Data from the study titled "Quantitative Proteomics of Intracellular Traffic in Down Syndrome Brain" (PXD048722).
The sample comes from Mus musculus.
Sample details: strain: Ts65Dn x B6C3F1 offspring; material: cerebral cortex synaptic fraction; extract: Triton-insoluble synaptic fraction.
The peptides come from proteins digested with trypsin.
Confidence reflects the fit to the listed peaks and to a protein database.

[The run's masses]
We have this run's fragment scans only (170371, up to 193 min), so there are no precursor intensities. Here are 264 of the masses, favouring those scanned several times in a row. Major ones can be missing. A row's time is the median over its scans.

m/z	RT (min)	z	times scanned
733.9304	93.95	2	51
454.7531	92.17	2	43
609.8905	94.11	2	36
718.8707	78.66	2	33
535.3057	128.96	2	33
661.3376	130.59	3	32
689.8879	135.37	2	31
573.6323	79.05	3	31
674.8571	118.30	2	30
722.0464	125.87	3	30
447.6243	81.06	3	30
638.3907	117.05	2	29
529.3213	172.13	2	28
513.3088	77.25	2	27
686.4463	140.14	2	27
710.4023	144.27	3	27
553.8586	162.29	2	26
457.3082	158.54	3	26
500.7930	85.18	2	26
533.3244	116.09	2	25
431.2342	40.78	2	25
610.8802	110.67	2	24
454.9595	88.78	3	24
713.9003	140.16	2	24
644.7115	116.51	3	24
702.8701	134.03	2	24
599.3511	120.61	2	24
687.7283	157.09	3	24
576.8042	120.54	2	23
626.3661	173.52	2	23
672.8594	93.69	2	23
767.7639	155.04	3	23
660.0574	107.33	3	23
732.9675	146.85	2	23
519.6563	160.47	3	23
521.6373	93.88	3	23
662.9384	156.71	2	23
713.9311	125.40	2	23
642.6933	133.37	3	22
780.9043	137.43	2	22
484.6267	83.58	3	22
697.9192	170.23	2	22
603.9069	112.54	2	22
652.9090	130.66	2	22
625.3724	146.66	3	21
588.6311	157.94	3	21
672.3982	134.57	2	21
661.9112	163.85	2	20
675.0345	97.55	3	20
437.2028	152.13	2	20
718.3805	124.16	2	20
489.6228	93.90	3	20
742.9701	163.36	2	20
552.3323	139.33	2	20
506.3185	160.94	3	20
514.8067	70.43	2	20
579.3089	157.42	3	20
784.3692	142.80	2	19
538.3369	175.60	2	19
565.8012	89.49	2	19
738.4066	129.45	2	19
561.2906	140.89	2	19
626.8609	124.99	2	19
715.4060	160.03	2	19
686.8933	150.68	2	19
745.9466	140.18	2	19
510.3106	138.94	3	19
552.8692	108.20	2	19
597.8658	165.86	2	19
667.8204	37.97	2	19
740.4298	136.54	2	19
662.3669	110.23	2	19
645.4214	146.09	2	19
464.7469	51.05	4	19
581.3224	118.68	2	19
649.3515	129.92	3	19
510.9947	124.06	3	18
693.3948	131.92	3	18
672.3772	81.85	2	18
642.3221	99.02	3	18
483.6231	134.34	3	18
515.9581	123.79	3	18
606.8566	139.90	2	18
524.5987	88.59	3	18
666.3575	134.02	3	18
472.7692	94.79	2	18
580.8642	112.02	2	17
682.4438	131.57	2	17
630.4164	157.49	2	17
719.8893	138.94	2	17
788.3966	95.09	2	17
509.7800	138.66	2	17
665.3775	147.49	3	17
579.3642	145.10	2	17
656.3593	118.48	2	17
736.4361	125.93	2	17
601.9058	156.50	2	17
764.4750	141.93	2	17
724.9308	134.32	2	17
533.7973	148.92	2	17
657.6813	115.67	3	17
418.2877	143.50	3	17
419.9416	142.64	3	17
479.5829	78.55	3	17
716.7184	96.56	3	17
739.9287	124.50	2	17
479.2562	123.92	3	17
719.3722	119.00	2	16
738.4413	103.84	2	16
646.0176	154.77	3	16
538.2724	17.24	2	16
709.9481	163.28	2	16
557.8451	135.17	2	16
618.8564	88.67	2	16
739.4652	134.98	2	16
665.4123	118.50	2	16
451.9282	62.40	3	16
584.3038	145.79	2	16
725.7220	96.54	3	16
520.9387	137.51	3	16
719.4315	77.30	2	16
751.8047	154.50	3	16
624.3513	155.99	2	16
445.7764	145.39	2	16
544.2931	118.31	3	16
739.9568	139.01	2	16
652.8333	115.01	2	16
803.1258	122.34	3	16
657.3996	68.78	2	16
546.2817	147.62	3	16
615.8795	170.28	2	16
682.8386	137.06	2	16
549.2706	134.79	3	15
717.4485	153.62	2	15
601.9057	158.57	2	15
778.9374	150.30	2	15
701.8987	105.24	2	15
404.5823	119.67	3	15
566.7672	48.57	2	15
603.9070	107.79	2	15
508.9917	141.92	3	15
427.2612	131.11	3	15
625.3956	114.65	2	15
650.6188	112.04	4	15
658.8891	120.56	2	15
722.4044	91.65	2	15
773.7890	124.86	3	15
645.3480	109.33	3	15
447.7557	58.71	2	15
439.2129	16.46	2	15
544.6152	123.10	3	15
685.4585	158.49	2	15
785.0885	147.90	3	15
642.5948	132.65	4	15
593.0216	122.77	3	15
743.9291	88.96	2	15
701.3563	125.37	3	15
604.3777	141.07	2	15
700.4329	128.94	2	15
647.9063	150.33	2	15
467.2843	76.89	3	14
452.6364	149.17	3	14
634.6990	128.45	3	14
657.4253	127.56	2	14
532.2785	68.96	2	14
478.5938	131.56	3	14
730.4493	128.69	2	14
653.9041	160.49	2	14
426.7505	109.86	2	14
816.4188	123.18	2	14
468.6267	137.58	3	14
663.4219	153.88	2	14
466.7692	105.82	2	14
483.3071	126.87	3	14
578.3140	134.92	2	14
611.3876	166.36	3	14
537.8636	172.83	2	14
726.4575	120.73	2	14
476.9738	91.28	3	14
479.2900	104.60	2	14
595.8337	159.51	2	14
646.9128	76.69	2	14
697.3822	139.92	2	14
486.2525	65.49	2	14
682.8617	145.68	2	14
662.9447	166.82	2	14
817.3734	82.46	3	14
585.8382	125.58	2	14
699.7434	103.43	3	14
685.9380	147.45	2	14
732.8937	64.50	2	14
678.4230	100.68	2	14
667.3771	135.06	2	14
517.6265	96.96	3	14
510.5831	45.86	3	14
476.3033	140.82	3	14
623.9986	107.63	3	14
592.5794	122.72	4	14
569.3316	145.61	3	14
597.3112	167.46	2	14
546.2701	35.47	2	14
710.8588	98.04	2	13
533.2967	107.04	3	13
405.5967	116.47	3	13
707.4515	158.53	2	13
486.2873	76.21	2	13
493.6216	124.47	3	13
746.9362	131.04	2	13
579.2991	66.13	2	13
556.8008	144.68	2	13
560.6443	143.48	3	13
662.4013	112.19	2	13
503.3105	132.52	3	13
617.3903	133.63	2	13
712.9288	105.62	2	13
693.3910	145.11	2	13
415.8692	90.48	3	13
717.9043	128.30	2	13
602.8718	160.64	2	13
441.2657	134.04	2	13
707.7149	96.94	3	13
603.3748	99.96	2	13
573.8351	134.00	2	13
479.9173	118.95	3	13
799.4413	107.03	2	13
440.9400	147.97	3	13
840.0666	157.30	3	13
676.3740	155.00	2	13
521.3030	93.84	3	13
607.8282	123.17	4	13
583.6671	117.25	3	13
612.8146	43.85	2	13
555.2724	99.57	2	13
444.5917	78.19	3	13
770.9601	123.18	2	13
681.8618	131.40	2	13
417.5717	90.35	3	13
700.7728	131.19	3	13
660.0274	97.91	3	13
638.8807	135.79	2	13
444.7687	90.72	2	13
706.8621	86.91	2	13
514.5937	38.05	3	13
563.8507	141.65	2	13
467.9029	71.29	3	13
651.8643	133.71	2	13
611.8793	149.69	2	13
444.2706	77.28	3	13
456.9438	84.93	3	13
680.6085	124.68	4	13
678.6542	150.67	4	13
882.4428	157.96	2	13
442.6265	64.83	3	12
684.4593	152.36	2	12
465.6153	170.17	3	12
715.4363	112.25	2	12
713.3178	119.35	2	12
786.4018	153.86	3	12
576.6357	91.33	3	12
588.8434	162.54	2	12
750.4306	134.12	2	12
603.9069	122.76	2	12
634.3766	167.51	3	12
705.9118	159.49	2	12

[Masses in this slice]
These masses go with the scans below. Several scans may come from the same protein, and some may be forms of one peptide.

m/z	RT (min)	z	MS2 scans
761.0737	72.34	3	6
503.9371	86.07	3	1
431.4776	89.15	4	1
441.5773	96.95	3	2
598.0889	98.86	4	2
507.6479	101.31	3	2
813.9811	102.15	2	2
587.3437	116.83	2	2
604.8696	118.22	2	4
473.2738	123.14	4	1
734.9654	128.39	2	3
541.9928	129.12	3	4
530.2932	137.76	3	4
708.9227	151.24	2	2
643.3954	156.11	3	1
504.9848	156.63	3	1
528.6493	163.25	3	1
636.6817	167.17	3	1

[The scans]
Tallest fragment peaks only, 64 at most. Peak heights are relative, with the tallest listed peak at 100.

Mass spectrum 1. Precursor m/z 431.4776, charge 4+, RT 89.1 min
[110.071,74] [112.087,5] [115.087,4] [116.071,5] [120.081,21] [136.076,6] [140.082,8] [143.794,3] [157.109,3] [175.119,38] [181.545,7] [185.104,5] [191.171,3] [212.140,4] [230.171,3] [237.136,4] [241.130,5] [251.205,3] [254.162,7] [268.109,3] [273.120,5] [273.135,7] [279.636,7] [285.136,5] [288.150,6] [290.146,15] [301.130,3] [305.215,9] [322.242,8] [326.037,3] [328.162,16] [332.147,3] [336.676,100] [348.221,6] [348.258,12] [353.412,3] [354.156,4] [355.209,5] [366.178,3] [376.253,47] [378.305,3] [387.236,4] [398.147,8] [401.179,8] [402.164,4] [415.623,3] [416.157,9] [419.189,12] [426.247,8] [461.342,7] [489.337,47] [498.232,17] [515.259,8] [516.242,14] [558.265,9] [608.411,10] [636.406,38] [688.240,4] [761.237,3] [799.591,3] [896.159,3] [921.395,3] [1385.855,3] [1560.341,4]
Annotated peaks: 175.119 [y1]; 290.146 [y2]; 419.189 [y3]; 288.150 [y4++]; 336.676 [y5++]; 376.253 [b1]; 489.337 [b2]; 636.406 [b3]; 387.236 [b4++]; 157.109 [y1-H2O]; 273.120 [y2-NH3]; 401.179 [y3-H2O]; 402.164 [y3-NH3]; 558.265 [y4-NH3]; 279.636 [y4-NH3++]; 328.162 [y5-NH3++]; 348.258 [a1]; 461.342 [a2]; 608.411 [a3]; 254.162 [internal PR]; 273.135 [internal HY-CO]; 285.136 [internal FH]; 301.130 [internal HY]; 416.157 [internal HYD]; 498.232 [internal DPRE]; 110.071 [immonium H]; 112.087 [immonium R-NH3]; 120.081 [immonium F]; 136.076 [immonium Y]; 305.215 [cleaved tag]
Ranked matches:
1. (tmtpro)-ALFHYDPREDR [99%]

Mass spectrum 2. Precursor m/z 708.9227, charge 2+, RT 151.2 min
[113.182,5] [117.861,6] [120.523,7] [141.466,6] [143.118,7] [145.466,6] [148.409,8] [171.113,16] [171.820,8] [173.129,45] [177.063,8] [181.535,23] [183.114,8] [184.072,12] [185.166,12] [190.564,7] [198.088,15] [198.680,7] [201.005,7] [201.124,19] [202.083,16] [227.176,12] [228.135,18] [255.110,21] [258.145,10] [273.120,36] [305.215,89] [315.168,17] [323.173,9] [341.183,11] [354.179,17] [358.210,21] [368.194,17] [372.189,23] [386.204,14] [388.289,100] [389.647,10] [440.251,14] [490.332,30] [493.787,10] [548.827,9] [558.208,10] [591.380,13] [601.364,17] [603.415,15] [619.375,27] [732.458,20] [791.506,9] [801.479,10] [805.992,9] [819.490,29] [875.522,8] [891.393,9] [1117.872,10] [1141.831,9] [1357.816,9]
Annotated peaks: 619.375 [b3]; 732.458 [b4]; 819.490 [b5]; 601.364 [b3-H2O]; 801.479 [b5-H2O]; 490.332 [a2]; 591.380 [a3]; 305.215 [cleaved tag]
Ranked matches:
1. (tmtpro)-VNTLSM(ox)K(tmtpro) [90%]

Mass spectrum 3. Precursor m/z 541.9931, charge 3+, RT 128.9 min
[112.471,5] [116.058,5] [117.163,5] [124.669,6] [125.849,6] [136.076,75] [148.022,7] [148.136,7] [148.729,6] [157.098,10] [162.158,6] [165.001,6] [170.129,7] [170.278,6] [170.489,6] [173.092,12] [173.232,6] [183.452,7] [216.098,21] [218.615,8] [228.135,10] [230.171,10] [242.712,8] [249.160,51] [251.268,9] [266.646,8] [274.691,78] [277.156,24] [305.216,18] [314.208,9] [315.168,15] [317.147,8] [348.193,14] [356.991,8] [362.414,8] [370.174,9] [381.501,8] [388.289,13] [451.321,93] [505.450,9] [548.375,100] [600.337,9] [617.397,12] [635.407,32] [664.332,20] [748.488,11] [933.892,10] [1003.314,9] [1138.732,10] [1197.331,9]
Annotated peaks: 451.321 [y1]; 548.375 [y2]; 274.691 [y2++]; 635.407 [y3]; 748.488 [y4]; 277.156 [b2]; 348.193 [b3]; 664.332 [b6]; 617.397 [y3-H2O]; 249.160 [a2]; 173.092 [internal AT]; 216.098 [internal SQ]; 228.135 [internal QV]; 314.208 [internal LLS]; 315.168 [internal SQV]; 317.147 [internal TSQ]; 136.076 [immonium Y]; 305.216 [cleaved tag]
Ranked matches:
1. YLATSQVLLSPK(tmtpro) [99%]

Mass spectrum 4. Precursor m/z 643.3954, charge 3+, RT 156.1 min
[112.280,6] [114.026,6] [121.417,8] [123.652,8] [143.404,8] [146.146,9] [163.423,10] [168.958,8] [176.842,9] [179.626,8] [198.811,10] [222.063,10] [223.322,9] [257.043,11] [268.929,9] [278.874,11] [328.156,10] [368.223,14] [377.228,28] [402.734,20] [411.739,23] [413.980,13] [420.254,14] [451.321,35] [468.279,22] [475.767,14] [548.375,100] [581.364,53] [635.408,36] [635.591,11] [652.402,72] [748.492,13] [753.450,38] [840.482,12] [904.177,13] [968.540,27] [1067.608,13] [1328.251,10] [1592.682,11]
Against scan 3, this peptide measures about 304.21 Da heavier. Recurring here: that scan's y1, y2, y3 and y4. Moved by the same mass: that scan's b2 to 581.364, b3 to 652.402, b6 to 968.540.
Annotated peaks: 451.321 [y1]; 548.375 [y2]; 635.408 [y3]; 748.492 [y4]; 468.279 [b1]; 581.364 [b2]; 652.402 [b3]; 753.450 [b4]; 840.482 [b5]; 968.540 [b6]; 1067.608 [b7]
Ranked matches:
1. (tmtpro)-YLATSQVLLSPK(tmtpro) [99%]

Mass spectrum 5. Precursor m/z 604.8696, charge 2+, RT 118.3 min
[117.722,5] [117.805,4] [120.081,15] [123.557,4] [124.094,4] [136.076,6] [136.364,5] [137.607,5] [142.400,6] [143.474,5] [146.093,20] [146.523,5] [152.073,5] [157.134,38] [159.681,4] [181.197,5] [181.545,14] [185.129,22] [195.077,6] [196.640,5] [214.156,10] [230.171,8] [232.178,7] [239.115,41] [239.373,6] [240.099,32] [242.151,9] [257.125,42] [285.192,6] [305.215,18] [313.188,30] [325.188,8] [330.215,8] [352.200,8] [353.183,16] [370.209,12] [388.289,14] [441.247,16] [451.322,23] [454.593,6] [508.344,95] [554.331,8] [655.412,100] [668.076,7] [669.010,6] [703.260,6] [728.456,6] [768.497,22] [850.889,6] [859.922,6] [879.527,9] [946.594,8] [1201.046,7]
Annotated peaks: 451.322 [y1]; 508.344 [y2]; 655.412 [y3]; 768.497 [y4]; 185.129 [b2]; 313.188 [b3]; 441.247 [b4]; 554.331 [b5]; 879.527 [y5-NH3]; 157.134 [a2]; 285.192 [a3]; 214.156 [internal IQ-CO]; 242.151 [internal IQ]; 257.125 [internal QQ]; 370.209 [internal IQQ]; 120.081 [immonium F]; 305.215 [cleaved tag]
Ranked matches:
1. AIQQLFGK(tmtpro) [99%]

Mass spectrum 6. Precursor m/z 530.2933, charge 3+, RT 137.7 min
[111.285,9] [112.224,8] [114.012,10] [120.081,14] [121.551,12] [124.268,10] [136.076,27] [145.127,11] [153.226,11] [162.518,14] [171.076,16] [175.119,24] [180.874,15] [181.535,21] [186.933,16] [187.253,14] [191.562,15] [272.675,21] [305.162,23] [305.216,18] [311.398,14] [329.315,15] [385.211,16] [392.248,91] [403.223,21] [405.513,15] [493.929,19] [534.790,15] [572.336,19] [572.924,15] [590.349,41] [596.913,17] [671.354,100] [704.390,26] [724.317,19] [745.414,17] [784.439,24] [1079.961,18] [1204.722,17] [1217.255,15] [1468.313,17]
Annotated peaks: 175.119 [y1]; 671.354 [y5]; 784.439 [y6]; 392.248 [b1]; 590.349 [b3]; 704.390 [b4]; 305.162 [y2-NH3]; 572.336 [b3-H2O]; 120.081 [immonium F]; 136.076 [immonium Y]; 305.216 [cleaved tag]
Ranked matches:
1. (tmtpro)-SPTNTISVYFR [99%]

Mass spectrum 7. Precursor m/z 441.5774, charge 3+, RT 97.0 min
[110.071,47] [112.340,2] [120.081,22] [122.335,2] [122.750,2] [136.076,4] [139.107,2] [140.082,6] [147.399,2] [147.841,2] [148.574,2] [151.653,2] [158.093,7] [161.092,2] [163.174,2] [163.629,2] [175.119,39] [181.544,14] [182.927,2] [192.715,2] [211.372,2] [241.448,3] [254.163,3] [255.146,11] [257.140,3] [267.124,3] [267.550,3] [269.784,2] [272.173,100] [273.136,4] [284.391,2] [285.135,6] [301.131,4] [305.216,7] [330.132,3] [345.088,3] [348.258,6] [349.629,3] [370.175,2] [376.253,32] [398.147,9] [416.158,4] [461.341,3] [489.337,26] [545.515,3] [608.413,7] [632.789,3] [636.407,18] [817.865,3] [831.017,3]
Compared with scan 1, this peptide measures about 400.17 Da lighter. The peaks in common include that scan's b1, b2, b3 and y1.
Annotated peaks: 175.119 [y1]; 272.173 [y2]; 376.253 [b1]; 489.337 [b2]; 636.407 [b3]; 158.093 [y1-NH3]; 254.163 [y2-H2O]; 255.146 [y2-NH3]; 370.175 [y3-NH3]; 267.124 [y4-NH3++]; 348.258 [a1]; 461.341 [a2]; 608.413 [a3]; 257.140 [internal FH-CO]; 273.136 [internal HY-CO]; 285.135 [internal FH]; 301.131 [internal HY]; 416.158 [internal HYD]; 110.071 [immonium H]; 120.081 [immonium F]; 136.076 [immonium Y]; 305.216 [cleaved tag]
Ranked matches:
1. (tmtpro)-ALFHYDPR [90%]

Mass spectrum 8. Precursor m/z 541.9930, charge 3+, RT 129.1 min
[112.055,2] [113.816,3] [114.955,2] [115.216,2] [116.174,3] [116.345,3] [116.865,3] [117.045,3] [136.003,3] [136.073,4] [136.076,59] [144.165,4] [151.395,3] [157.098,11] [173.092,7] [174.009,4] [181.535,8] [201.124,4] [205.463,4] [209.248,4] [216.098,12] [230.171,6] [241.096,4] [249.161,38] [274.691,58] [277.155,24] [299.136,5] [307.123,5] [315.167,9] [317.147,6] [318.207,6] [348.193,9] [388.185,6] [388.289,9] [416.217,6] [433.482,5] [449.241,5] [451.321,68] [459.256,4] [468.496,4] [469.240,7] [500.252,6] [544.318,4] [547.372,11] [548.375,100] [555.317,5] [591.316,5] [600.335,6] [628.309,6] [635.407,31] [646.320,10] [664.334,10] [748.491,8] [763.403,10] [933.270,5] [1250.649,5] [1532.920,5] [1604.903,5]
The same precursor as scan 3 and at about the same time. Shared peaks include scan 3's b2, b3, b6, y1, y2, y2++, y3 and y4.
Annotated peaks: 451.321 [y1]; 548.375 [y2]; 274.691 [y2++]; 635.407 [y3]; 318.207 [y3++]; 748.491 [y4]; 277.155 [b2]; 348.193 [b3]; 449.241 [b4]; 664.334 [b6]; 763.403 [b7]; 646.320 [b6-H2O]; 249.161 [a2]; 173.092 [internal AT]; 201.124 [internal LS]; 216.098 [internal SQ]; 299.136 [internal TSQ-H2O]; 315.167 [internal SQV]; 317.147 [internal TSQ]; 388.185 [internal ATSQ]; 416.217 [internal TSQV]; 136.076 [immonium Y]
Ranked matches:
1. YLATSQVLLSPK(tmtpro) [99%]

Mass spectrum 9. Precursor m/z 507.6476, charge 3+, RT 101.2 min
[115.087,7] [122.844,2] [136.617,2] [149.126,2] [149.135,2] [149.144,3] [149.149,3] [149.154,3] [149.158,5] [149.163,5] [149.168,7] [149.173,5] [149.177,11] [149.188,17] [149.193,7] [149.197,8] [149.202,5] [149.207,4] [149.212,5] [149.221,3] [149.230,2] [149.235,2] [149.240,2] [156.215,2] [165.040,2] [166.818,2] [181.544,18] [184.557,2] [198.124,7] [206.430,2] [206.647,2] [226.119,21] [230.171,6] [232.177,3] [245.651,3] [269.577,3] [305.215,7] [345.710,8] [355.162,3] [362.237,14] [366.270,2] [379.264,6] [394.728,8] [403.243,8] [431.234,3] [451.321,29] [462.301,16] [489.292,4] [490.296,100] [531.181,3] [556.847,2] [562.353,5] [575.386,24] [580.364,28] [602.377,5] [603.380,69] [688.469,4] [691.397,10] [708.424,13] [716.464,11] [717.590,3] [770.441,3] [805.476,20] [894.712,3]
Annotated peaks: 451.321 [y1]; 580.364 [y2]; 708.424 [y3]; 805.476 [y4]; 403.243 [y4++]; 362.237 [b1]; 490.296 [b2]; 603.380 [b3]; 716.464 [b4]; 562.353 [y2-H2O]; 691.397 [y3-NH3]; 345.710 [y3-H2O++]; 394.728 [y4-NH3++]; 462.301 [a2]; 575.386 [a3]; 688.469 [a4]; 198.124 [internal PQ-CO]; 226.119 [internal PQ]; 355.162 [internal PQE]; 305.215 [cleaved tag]
Ranked matches:
1. (tmtpro)-GQLLPQEK(tmtpro) [99%]

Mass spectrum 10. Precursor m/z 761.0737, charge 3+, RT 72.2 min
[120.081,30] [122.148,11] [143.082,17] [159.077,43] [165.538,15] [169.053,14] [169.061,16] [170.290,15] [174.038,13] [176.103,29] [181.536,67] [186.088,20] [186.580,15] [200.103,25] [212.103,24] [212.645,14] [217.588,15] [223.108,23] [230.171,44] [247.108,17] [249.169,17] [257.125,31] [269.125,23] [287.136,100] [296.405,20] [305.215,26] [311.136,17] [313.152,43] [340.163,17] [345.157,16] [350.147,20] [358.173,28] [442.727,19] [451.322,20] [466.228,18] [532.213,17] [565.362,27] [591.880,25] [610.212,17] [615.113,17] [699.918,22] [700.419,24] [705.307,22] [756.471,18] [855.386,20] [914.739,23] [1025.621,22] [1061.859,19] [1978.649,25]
Annotated peaks: none made
Ranked matches: unknown

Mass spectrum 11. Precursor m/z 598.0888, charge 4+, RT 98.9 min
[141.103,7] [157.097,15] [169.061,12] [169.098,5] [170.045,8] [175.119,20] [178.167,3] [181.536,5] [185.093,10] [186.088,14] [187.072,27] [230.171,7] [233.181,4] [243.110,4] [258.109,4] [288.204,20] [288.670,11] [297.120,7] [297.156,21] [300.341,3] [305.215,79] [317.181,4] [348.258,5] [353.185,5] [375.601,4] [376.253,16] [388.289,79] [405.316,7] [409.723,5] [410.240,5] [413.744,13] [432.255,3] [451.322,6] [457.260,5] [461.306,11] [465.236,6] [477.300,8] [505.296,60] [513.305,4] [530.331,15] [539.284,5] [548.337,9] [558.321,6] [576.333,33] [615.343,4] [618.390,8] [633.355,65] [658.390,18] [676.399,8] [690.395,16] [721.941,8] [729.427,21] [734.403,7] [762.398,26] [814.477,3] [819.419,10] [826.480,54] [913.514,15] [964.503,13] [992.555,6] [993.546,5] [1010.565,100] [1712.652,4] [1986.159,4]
Annotated peaks: 175.119 [y1]; 288.204 [y2]; 530.331 [y4]; 658.390 [y5]; 729.427 [y6]; 826.480 [y7]; 413.744 [y7++]; 913.514 [y8]; 457.260 [y8++]; 1010.565 [y9]; 721.941 [y10++]; 814.477 [y12++]; 376.253 [b1]; 505.296 [b2]; 576.333 [b3]; 633.355 [b4]; 762.398 [b5]; 819.419 [b6]; 690.395 [b8++]; 513.305 [y4-NH3]; 992.555 [y9-H2O]; 993.546 [y9-NH3]; 558.321 [b3-H2O]; 615.343 [b4-H2O]; 348.258 [a1]; 477.300 [a2]; 548.337 [a3]; 734.403 [a5]; 141.103 [internal PA-CO]; 157.097 [internal PS-CO]; 169.061 [internal GE-H2O]; 169.098 [internal PA]; 185.093 [internal PS]; 186.088 [internal GQ]; 187.072 [internal GE]; 258.109 [internal EAG]; 297.156 [internal PAQ]; 353.185 [internal PSPA]; 410.240 [internal PAQL]; 539.284 [internal PAQLE]; 618.390 [internal GQK(tmtpro)]; 305.215 [cleaved tag]
Ranked matches:
1. (tmtpro)-AEAGEGQK(tmtpro)PSPAQLELR [99%]

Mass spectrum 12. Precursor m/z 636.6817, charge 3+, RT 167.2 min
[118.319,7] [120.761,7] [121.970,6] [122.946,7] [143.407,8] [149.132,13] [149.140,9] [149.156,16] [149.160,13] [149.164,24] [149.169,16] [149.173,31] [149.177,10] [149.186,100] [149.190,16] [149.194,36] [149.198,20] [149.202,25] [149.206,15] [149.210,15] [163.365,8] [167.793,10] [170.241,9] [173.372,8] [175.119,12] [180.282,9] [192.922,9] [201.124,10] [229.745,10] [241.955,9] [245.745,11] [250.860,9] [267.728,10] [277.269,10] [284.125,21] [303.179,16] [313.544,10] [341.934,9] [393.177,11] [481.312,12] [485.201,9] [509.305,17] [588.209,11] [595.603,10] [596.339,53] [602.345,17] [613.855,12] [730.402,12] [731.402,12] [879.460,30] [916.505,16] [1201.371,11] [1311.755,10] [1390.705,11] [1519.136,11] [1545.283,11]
Annotated peaks: 175.119 [y1]; 303.179 [y2]; 602.345 [y4]; 730.402 [y5]; 916.505 [y7]; 509.305 [b2]; 596.339 [b3]; 879.460 [b6]; 481.312 [a2]; 284.125 [internal PAD]
Ranked matches:
1. (tmtpro)-GFSPADISVQWLQR [99%]

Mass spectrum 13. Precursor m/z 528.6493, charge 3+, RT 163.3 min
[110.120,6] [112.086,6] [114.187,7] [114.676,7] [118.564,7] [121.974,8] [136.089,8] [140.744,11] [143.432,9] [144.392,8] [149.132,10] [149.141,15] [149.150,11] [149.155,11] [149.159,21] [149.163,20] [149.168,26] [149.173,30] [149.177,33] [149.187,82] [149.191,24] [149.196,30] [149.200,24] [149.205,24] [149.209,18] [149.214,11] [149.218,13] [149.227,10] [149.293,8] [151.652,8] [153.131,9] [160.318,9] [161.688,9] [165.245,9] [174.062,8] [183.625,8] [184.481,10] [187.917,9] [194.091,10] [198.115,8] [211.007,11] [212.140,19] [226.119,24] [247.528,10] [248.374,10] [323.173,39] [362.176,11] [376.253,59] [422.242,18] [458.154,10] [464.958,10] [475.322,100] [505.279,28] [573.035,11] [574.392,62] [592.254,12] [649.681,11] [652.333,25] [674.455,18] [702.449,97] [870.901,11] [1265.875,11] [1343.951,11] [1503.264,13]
Annotated peaks: 376.253 [b1]; 475.322 [b2]; 574.392 [b3]; 702.449 [b4]; 674.455 [a4]; 323.173 [internal QPP]; 422.242 [internal VQPP]; 652.333 [internal PPQVTE]
Ranked matches:
1. (tmtpro)-AVVQPPQVTEVL [40%]

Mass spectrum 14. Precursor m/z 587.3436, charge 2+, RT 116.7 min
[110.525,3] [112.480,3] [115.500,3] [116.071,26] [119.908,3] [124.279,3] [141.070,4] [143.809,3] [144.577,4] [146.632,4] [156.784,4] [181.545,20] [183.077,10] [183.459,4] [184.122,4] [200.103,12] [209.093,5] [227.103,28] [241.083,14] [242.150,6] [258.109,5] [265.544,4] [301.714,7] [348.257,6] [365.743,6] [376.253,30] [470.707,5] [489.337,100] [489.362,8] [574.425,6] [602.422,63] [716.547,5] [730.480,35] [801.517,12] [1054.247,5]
Annotated peaks: 116.071 [y1]; 376.253 [b1]; 489.337 [b2]; 602.422 [b3]; 730.480 [b4]; 801.517 [b5]; 227.103 [y2-H2O]; 348.257 [a1]; 574.425 [a3]; 200.103 [internal QA]; 242.150 [internal LQ]; 258.109 [internal QE]
Ranked matches:
1. (tmtpro)-ALLQAQEP [99%]

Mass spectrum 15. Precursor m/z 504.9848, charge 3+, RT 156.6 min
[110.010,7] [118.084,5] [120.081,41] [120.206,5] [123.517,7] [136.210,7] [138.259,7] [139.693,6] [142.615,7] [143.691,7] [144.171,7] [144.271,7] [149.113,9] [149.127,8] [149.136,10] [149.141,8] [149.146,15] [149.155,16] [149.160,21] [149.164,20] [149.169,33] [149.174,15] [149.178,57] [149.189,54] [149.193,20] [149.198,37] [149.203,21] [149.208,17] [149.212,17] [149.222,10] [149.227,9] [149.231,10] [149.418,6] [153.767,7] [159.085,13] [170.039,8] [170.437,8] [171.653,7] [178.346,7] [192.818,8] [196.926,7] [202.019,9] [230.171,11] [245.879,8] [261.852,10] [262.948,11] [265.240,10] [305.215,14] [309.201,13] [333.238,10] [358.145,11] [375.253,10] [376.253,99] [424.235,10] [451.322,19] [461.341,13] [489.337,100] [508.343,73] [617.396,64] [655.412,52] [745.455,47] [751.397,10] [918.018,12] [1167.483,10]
Against scan 5, this peptide measures about 304.21 Da heavier. The peaks in common include that scan's y1, y2 and y3. Shifted by that mass: that scan's b2 to 489.337, b3 to 617.396, b4 to 745.455.
Annotated peaks: 451.322 [y1]; 508.343 [y2]; 655.412 [y3]; 376.253 [b1]; 489.337 [b2]; 617.396 [b3]; 745.455 [b4]; 461.341 [a2]; 120.081 [immonium F]; 305.215 [cleaved tag]
Ranked matches:
1. (tmtpro)-AIQQLFGK(tmtpro) [99%]

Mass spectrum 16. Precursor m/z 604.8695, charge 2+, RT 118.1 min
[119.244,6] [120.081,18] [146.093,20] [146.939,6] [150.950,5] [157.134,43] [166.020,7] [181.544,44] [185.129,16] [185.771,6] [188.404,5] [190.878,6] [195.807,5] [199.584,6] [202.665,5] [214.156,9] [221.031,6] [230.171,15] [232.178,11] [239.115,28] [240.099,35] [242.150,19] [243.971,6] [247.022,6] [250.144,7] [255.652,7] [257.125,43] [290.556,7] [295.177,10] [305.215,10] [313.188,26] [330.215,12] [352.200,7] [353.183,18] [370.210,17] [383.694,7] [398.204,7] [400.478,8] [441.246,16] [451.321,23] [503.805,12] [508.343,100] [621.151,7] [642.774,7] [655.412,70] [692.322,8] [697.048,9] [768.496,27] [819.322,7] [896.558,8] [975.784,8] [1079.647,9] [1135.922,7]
Same precursor as scan 5 and at about the same time. Shared peaks include that scan's b2, b3, b4, y1, y2, y3 and y4.
Annotated peaks: 451.321 [y1]; 508.343 [y2]; 655.412 [y3]; 768.496 [y4]; 896.558 [y5]; 185.129 [b2]; 313.188 [b3]; 441.246 [b4]; 295.177 [b3-H2O]; 157.134 [a2]; 214.156 [internal IQ-CO]; 242.150 [internal IQ]; 257.125 [internal QQ]; 370.210 [internal IQQ]; 120.081 [immonium F]; 305.215 [cleaved tag]
Ranked matches:
1. AIQQLFGK(tmtpro) [99%]

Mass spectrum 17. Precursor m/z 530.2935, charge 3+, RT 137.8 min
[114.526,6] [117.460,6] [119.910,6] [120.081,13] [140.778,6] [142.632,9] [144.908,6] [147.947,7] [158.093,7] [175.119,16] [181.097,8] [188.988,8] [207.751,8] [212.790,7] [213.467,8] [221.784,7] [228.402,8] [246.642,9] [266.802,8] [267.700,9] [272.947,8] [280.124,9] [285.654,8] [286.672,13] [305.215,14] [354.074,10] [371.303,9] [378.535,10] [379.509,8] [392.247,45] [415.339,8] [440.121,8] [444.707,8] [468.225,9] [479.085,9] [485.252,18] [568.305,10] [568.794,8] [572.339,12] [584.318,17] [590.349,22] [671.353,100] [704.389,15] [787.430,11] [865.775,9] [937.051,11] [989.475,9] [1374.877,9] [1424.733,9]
The same precursor as scan 6 and at about the same time. The peaks in common include that scan's b1, b3, b4, y1 and y5.
Annotated peaks: 175.119 [y1]; 485.252 [y3]; 584.318 [y4]; 671.353 [y5]; 392.247 [b1]; 590.349 [b3]; 704.389 [b4]; 158.093 [y1-NH3]; 468.225 [y3-NH3]; 572.339 [b3-H2O]; 787.430 [b5-H2O]; 120.081 [immonium F]; 305.215 [cleaved tag]
Ranked matches:
1. (tmtpro)-SPTNTISVYFR [99%]

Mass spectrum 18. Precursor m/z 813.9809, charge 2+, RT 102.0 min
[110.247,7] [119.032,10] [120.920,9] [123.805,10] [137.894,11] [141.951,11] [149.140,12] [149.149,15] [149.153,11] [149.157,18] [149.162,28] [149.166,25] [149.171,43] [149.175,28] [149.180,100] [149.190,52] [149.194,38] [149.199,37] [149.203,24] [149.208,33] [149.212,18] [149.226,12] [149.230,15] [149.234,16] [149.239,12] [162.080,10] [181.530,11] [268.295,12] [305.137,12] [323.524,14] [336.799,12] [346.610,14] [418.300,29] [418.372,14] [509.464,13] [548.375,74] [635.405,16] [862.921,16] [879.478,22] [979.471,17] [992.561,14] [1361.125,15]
Annotated peaks: 548.375 [y2]; 635.405 [y3]; 418.300 [b1]; 879.478 [b6]; 992.561 [b7]
Ranked matches:
1. (tmtpro)-LSTGSELSPK(tmtpro) [90%]

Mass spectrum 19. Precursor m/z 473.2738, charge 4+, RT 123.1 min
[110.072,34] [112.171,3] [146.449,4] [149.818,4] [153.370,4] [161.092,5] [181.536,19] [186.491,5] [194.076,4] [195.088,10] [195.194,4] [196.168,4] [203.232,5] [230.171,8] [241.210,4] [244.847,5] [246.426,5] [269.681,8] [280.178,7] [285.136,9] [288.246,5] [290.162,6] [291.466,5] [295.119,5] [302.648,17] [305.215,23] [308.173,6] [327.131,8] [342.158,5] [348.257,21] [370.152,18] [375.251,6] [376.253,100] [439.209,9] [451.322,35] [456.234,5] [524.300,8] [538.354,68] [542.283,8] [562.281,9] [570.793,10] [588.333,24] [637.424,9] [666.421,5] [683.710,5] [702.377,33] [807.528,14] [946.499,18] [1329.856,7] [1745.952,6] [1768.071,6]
Annotated peaks: 451.322 [y1]; 538.354 [y2]; 269.681 [y2++]; 637.424 [y3]; 807.528 [y5]; 376.253 [b1]; 588.333 [b3]; 702.377 [b4]; 946.499 [b6]; 542.283 [b7++]; 570.793 [b8++]; 562.281 [b8-NH3++]; 348.257 [a1]; 195.088 [internal HG]; 285.136 [internal FH]; 308.173 [internal HGI]; 327.131 [internal PDN]; 342.158 [internal FHG]; 439.209 [internal PFHG]; 110.072 [immonium H]; 305.215 [cleaved tag]
Ranked matches:
1. (tmtpro)-APDNPFHGIVSK(tmtpro) [99%]

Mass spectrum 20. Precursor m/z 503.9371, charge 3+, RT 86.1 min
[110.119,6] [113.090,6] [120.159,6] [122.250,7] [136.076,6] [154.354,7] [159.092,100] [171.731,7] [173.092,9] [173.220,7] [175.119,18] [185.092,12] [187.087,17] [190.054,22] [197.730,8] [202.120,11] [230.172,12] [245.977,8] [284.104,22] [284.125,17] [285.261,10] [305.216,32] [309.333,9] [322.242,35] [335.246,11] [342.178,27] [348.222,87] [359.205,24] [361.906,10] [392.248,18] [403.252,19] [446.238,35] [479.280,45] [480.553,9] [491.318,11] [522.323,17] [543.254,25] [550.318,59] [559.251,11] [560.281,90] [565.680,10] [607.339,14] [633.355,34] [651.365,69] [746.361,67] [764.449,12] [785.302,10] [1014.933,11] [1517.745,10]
Annotated peaks: 175.119 [y1]; 359.205 [y3]; 446.238 [y4]; 560.281 [y5]; 746.361 [y6]; 392.248 [b1]; 479.280 [b2]; 550.318 [b3]; 651.365 [b4]; 764.449 [b5]; 342.178 [y3-NH3]; 543.254 [y5-NH3]; 633.355 [b4-H2O]; 522.323 [a3]; 173.092 [internal AT]; 185.092 [internal SP]; 159.092 [immonium W]; 305.216 [cleaved tag]
Ranked matches:
1. (tmtpro)-SSATLWNSPSR [99%]

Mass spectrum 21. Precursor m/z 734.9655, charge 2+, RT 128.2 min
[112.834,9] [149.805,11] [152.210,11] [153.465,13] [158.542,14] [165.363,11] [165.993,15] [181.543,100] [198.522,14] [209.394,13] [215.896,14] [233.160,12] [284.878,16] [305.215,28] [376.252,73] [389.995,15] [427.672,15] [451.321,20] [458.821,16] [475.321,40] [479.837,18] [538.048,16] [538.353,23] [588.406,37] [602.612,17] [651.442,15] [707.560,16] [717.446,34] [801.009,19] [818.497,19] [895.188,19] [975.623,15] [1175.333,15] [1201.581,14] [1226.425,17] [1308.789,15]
Annotated peaks: 451.321 [y1]; 538.353 [y2]; 651.442 [y3]; 376.252 [b1]; 475.321 [b2]; 588.406 [b3]; 717.446 [b4]; 818.497 [b5]; 305.215 [cleaved tag]
Ranked matches:
1. (tmtpro)-AVIETLSK(tmtpro) [99%]

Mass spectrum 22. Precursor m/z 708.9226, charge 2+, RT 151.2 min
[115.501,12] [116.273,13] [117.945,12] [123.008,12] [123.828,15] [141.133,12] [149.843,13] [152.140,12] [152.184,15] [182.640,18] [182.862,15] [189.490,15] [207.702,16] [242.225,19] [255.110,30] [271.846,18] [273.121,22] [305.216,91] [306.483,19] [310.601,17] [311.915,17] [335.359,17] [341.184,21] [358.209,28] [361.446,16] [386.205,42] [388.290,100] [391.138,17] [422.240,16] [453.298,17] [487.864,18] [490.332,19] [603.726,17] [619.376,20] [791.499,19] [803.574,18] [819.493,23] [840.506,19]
Annotated peaks: 619.376 [b3]; 819.493 [b5]; 490.332 [a2]; 791.499 [a5]; 305.216 [cleaved tag]
Ranked matches:
1. (tmtpro)-VNTLSM(ox)K(tmtpro) [90%]

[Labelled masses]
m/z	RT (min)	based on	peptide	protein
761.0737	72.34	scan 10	unlabelled	-
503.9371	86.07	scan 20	(tmtpro)-SSATLWNSPSR	Map7d1
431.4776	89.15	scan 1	(tmtpro)-ALFHYDPREDR	Mpp3
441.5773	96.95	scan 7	(tmtpro)-ALFHYDPR	Mpp3
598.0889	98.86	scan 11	(tmtpro)-AEAGEGQK(tmtpro)PSPAQLELR	Pdxk
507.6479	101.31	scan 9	(tmtpro)-GQLLPQEK(tmtpro)	Ighm
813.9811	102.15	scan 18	(tmtpro)-LSTGSELSPK(tmtpro)	Map7d1
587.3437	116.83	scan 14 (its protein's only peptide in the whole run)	(tmtpro)-ALLQAQEP	Asl (rests on one peptide)
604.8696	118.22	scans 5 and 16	AIQQLFGK(tmtpro)	Vps53
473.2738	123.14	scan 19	(tmtpro)-APDNPFHGIVSK(tmtpro)	Vps53
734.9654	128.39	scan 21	(tmtpro)-AVIETLSK(tmtpro)	Mpp3
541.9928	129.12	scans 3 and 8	YLATSQVLLSPK(tmtpro)	Ighm
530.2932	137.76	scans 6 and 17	(tmtpro)-SPTNTISVYFR	Sez6l
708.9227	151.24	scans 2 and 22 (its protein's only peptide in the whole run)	(tmtpro)-VNTLSM(ox)K(tmtpro)	Pank3 (rests on one peptide)
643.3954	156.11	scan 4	(tmtpro)-YLATSQVLLSPK(tmtpro)	Ighm
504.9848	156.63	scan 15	(tmtpro)-AIQQLFGK(tmtpro)	Vps53
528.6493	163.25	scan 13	(tmtpro)-AVVQPPQVTEVL (only a guess)	Map7d1, if the peptide is right
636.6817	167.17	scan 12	(tmtpro)-GFSPADISVQWLQR	Ighm

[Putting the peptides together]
- Scans 1, 7 and 21: 3 peptides of Membrane associated guanylate kinase-like protein (Mpp3, Q6XE40). These scans cover residues 233-243 and 567-574 of its 585 residues.
- Scans 3, 4, 8, 9 and 12: 3 peptides of Immunoglobulin heavy constant mu (Ighm, P01872). These scans cover residues 65-76 and 356-377 of its 454 residues.
- Scans 5, 15, 16 and 19: 2 peptides of Vacuolar protein sorting-associated protein 53 homolog (Vps53, Q8CCB4). These scans cover residues 103-110 and 412-423 of its 832 residues.
- Scans 18 and 20: 2 peptides of MAP7 domain-containing protein 1 (Map7d1, A2AJI0). These scans cover residues 275-285 and 453-462 of its 846 residues. Scan 13 may belong here too.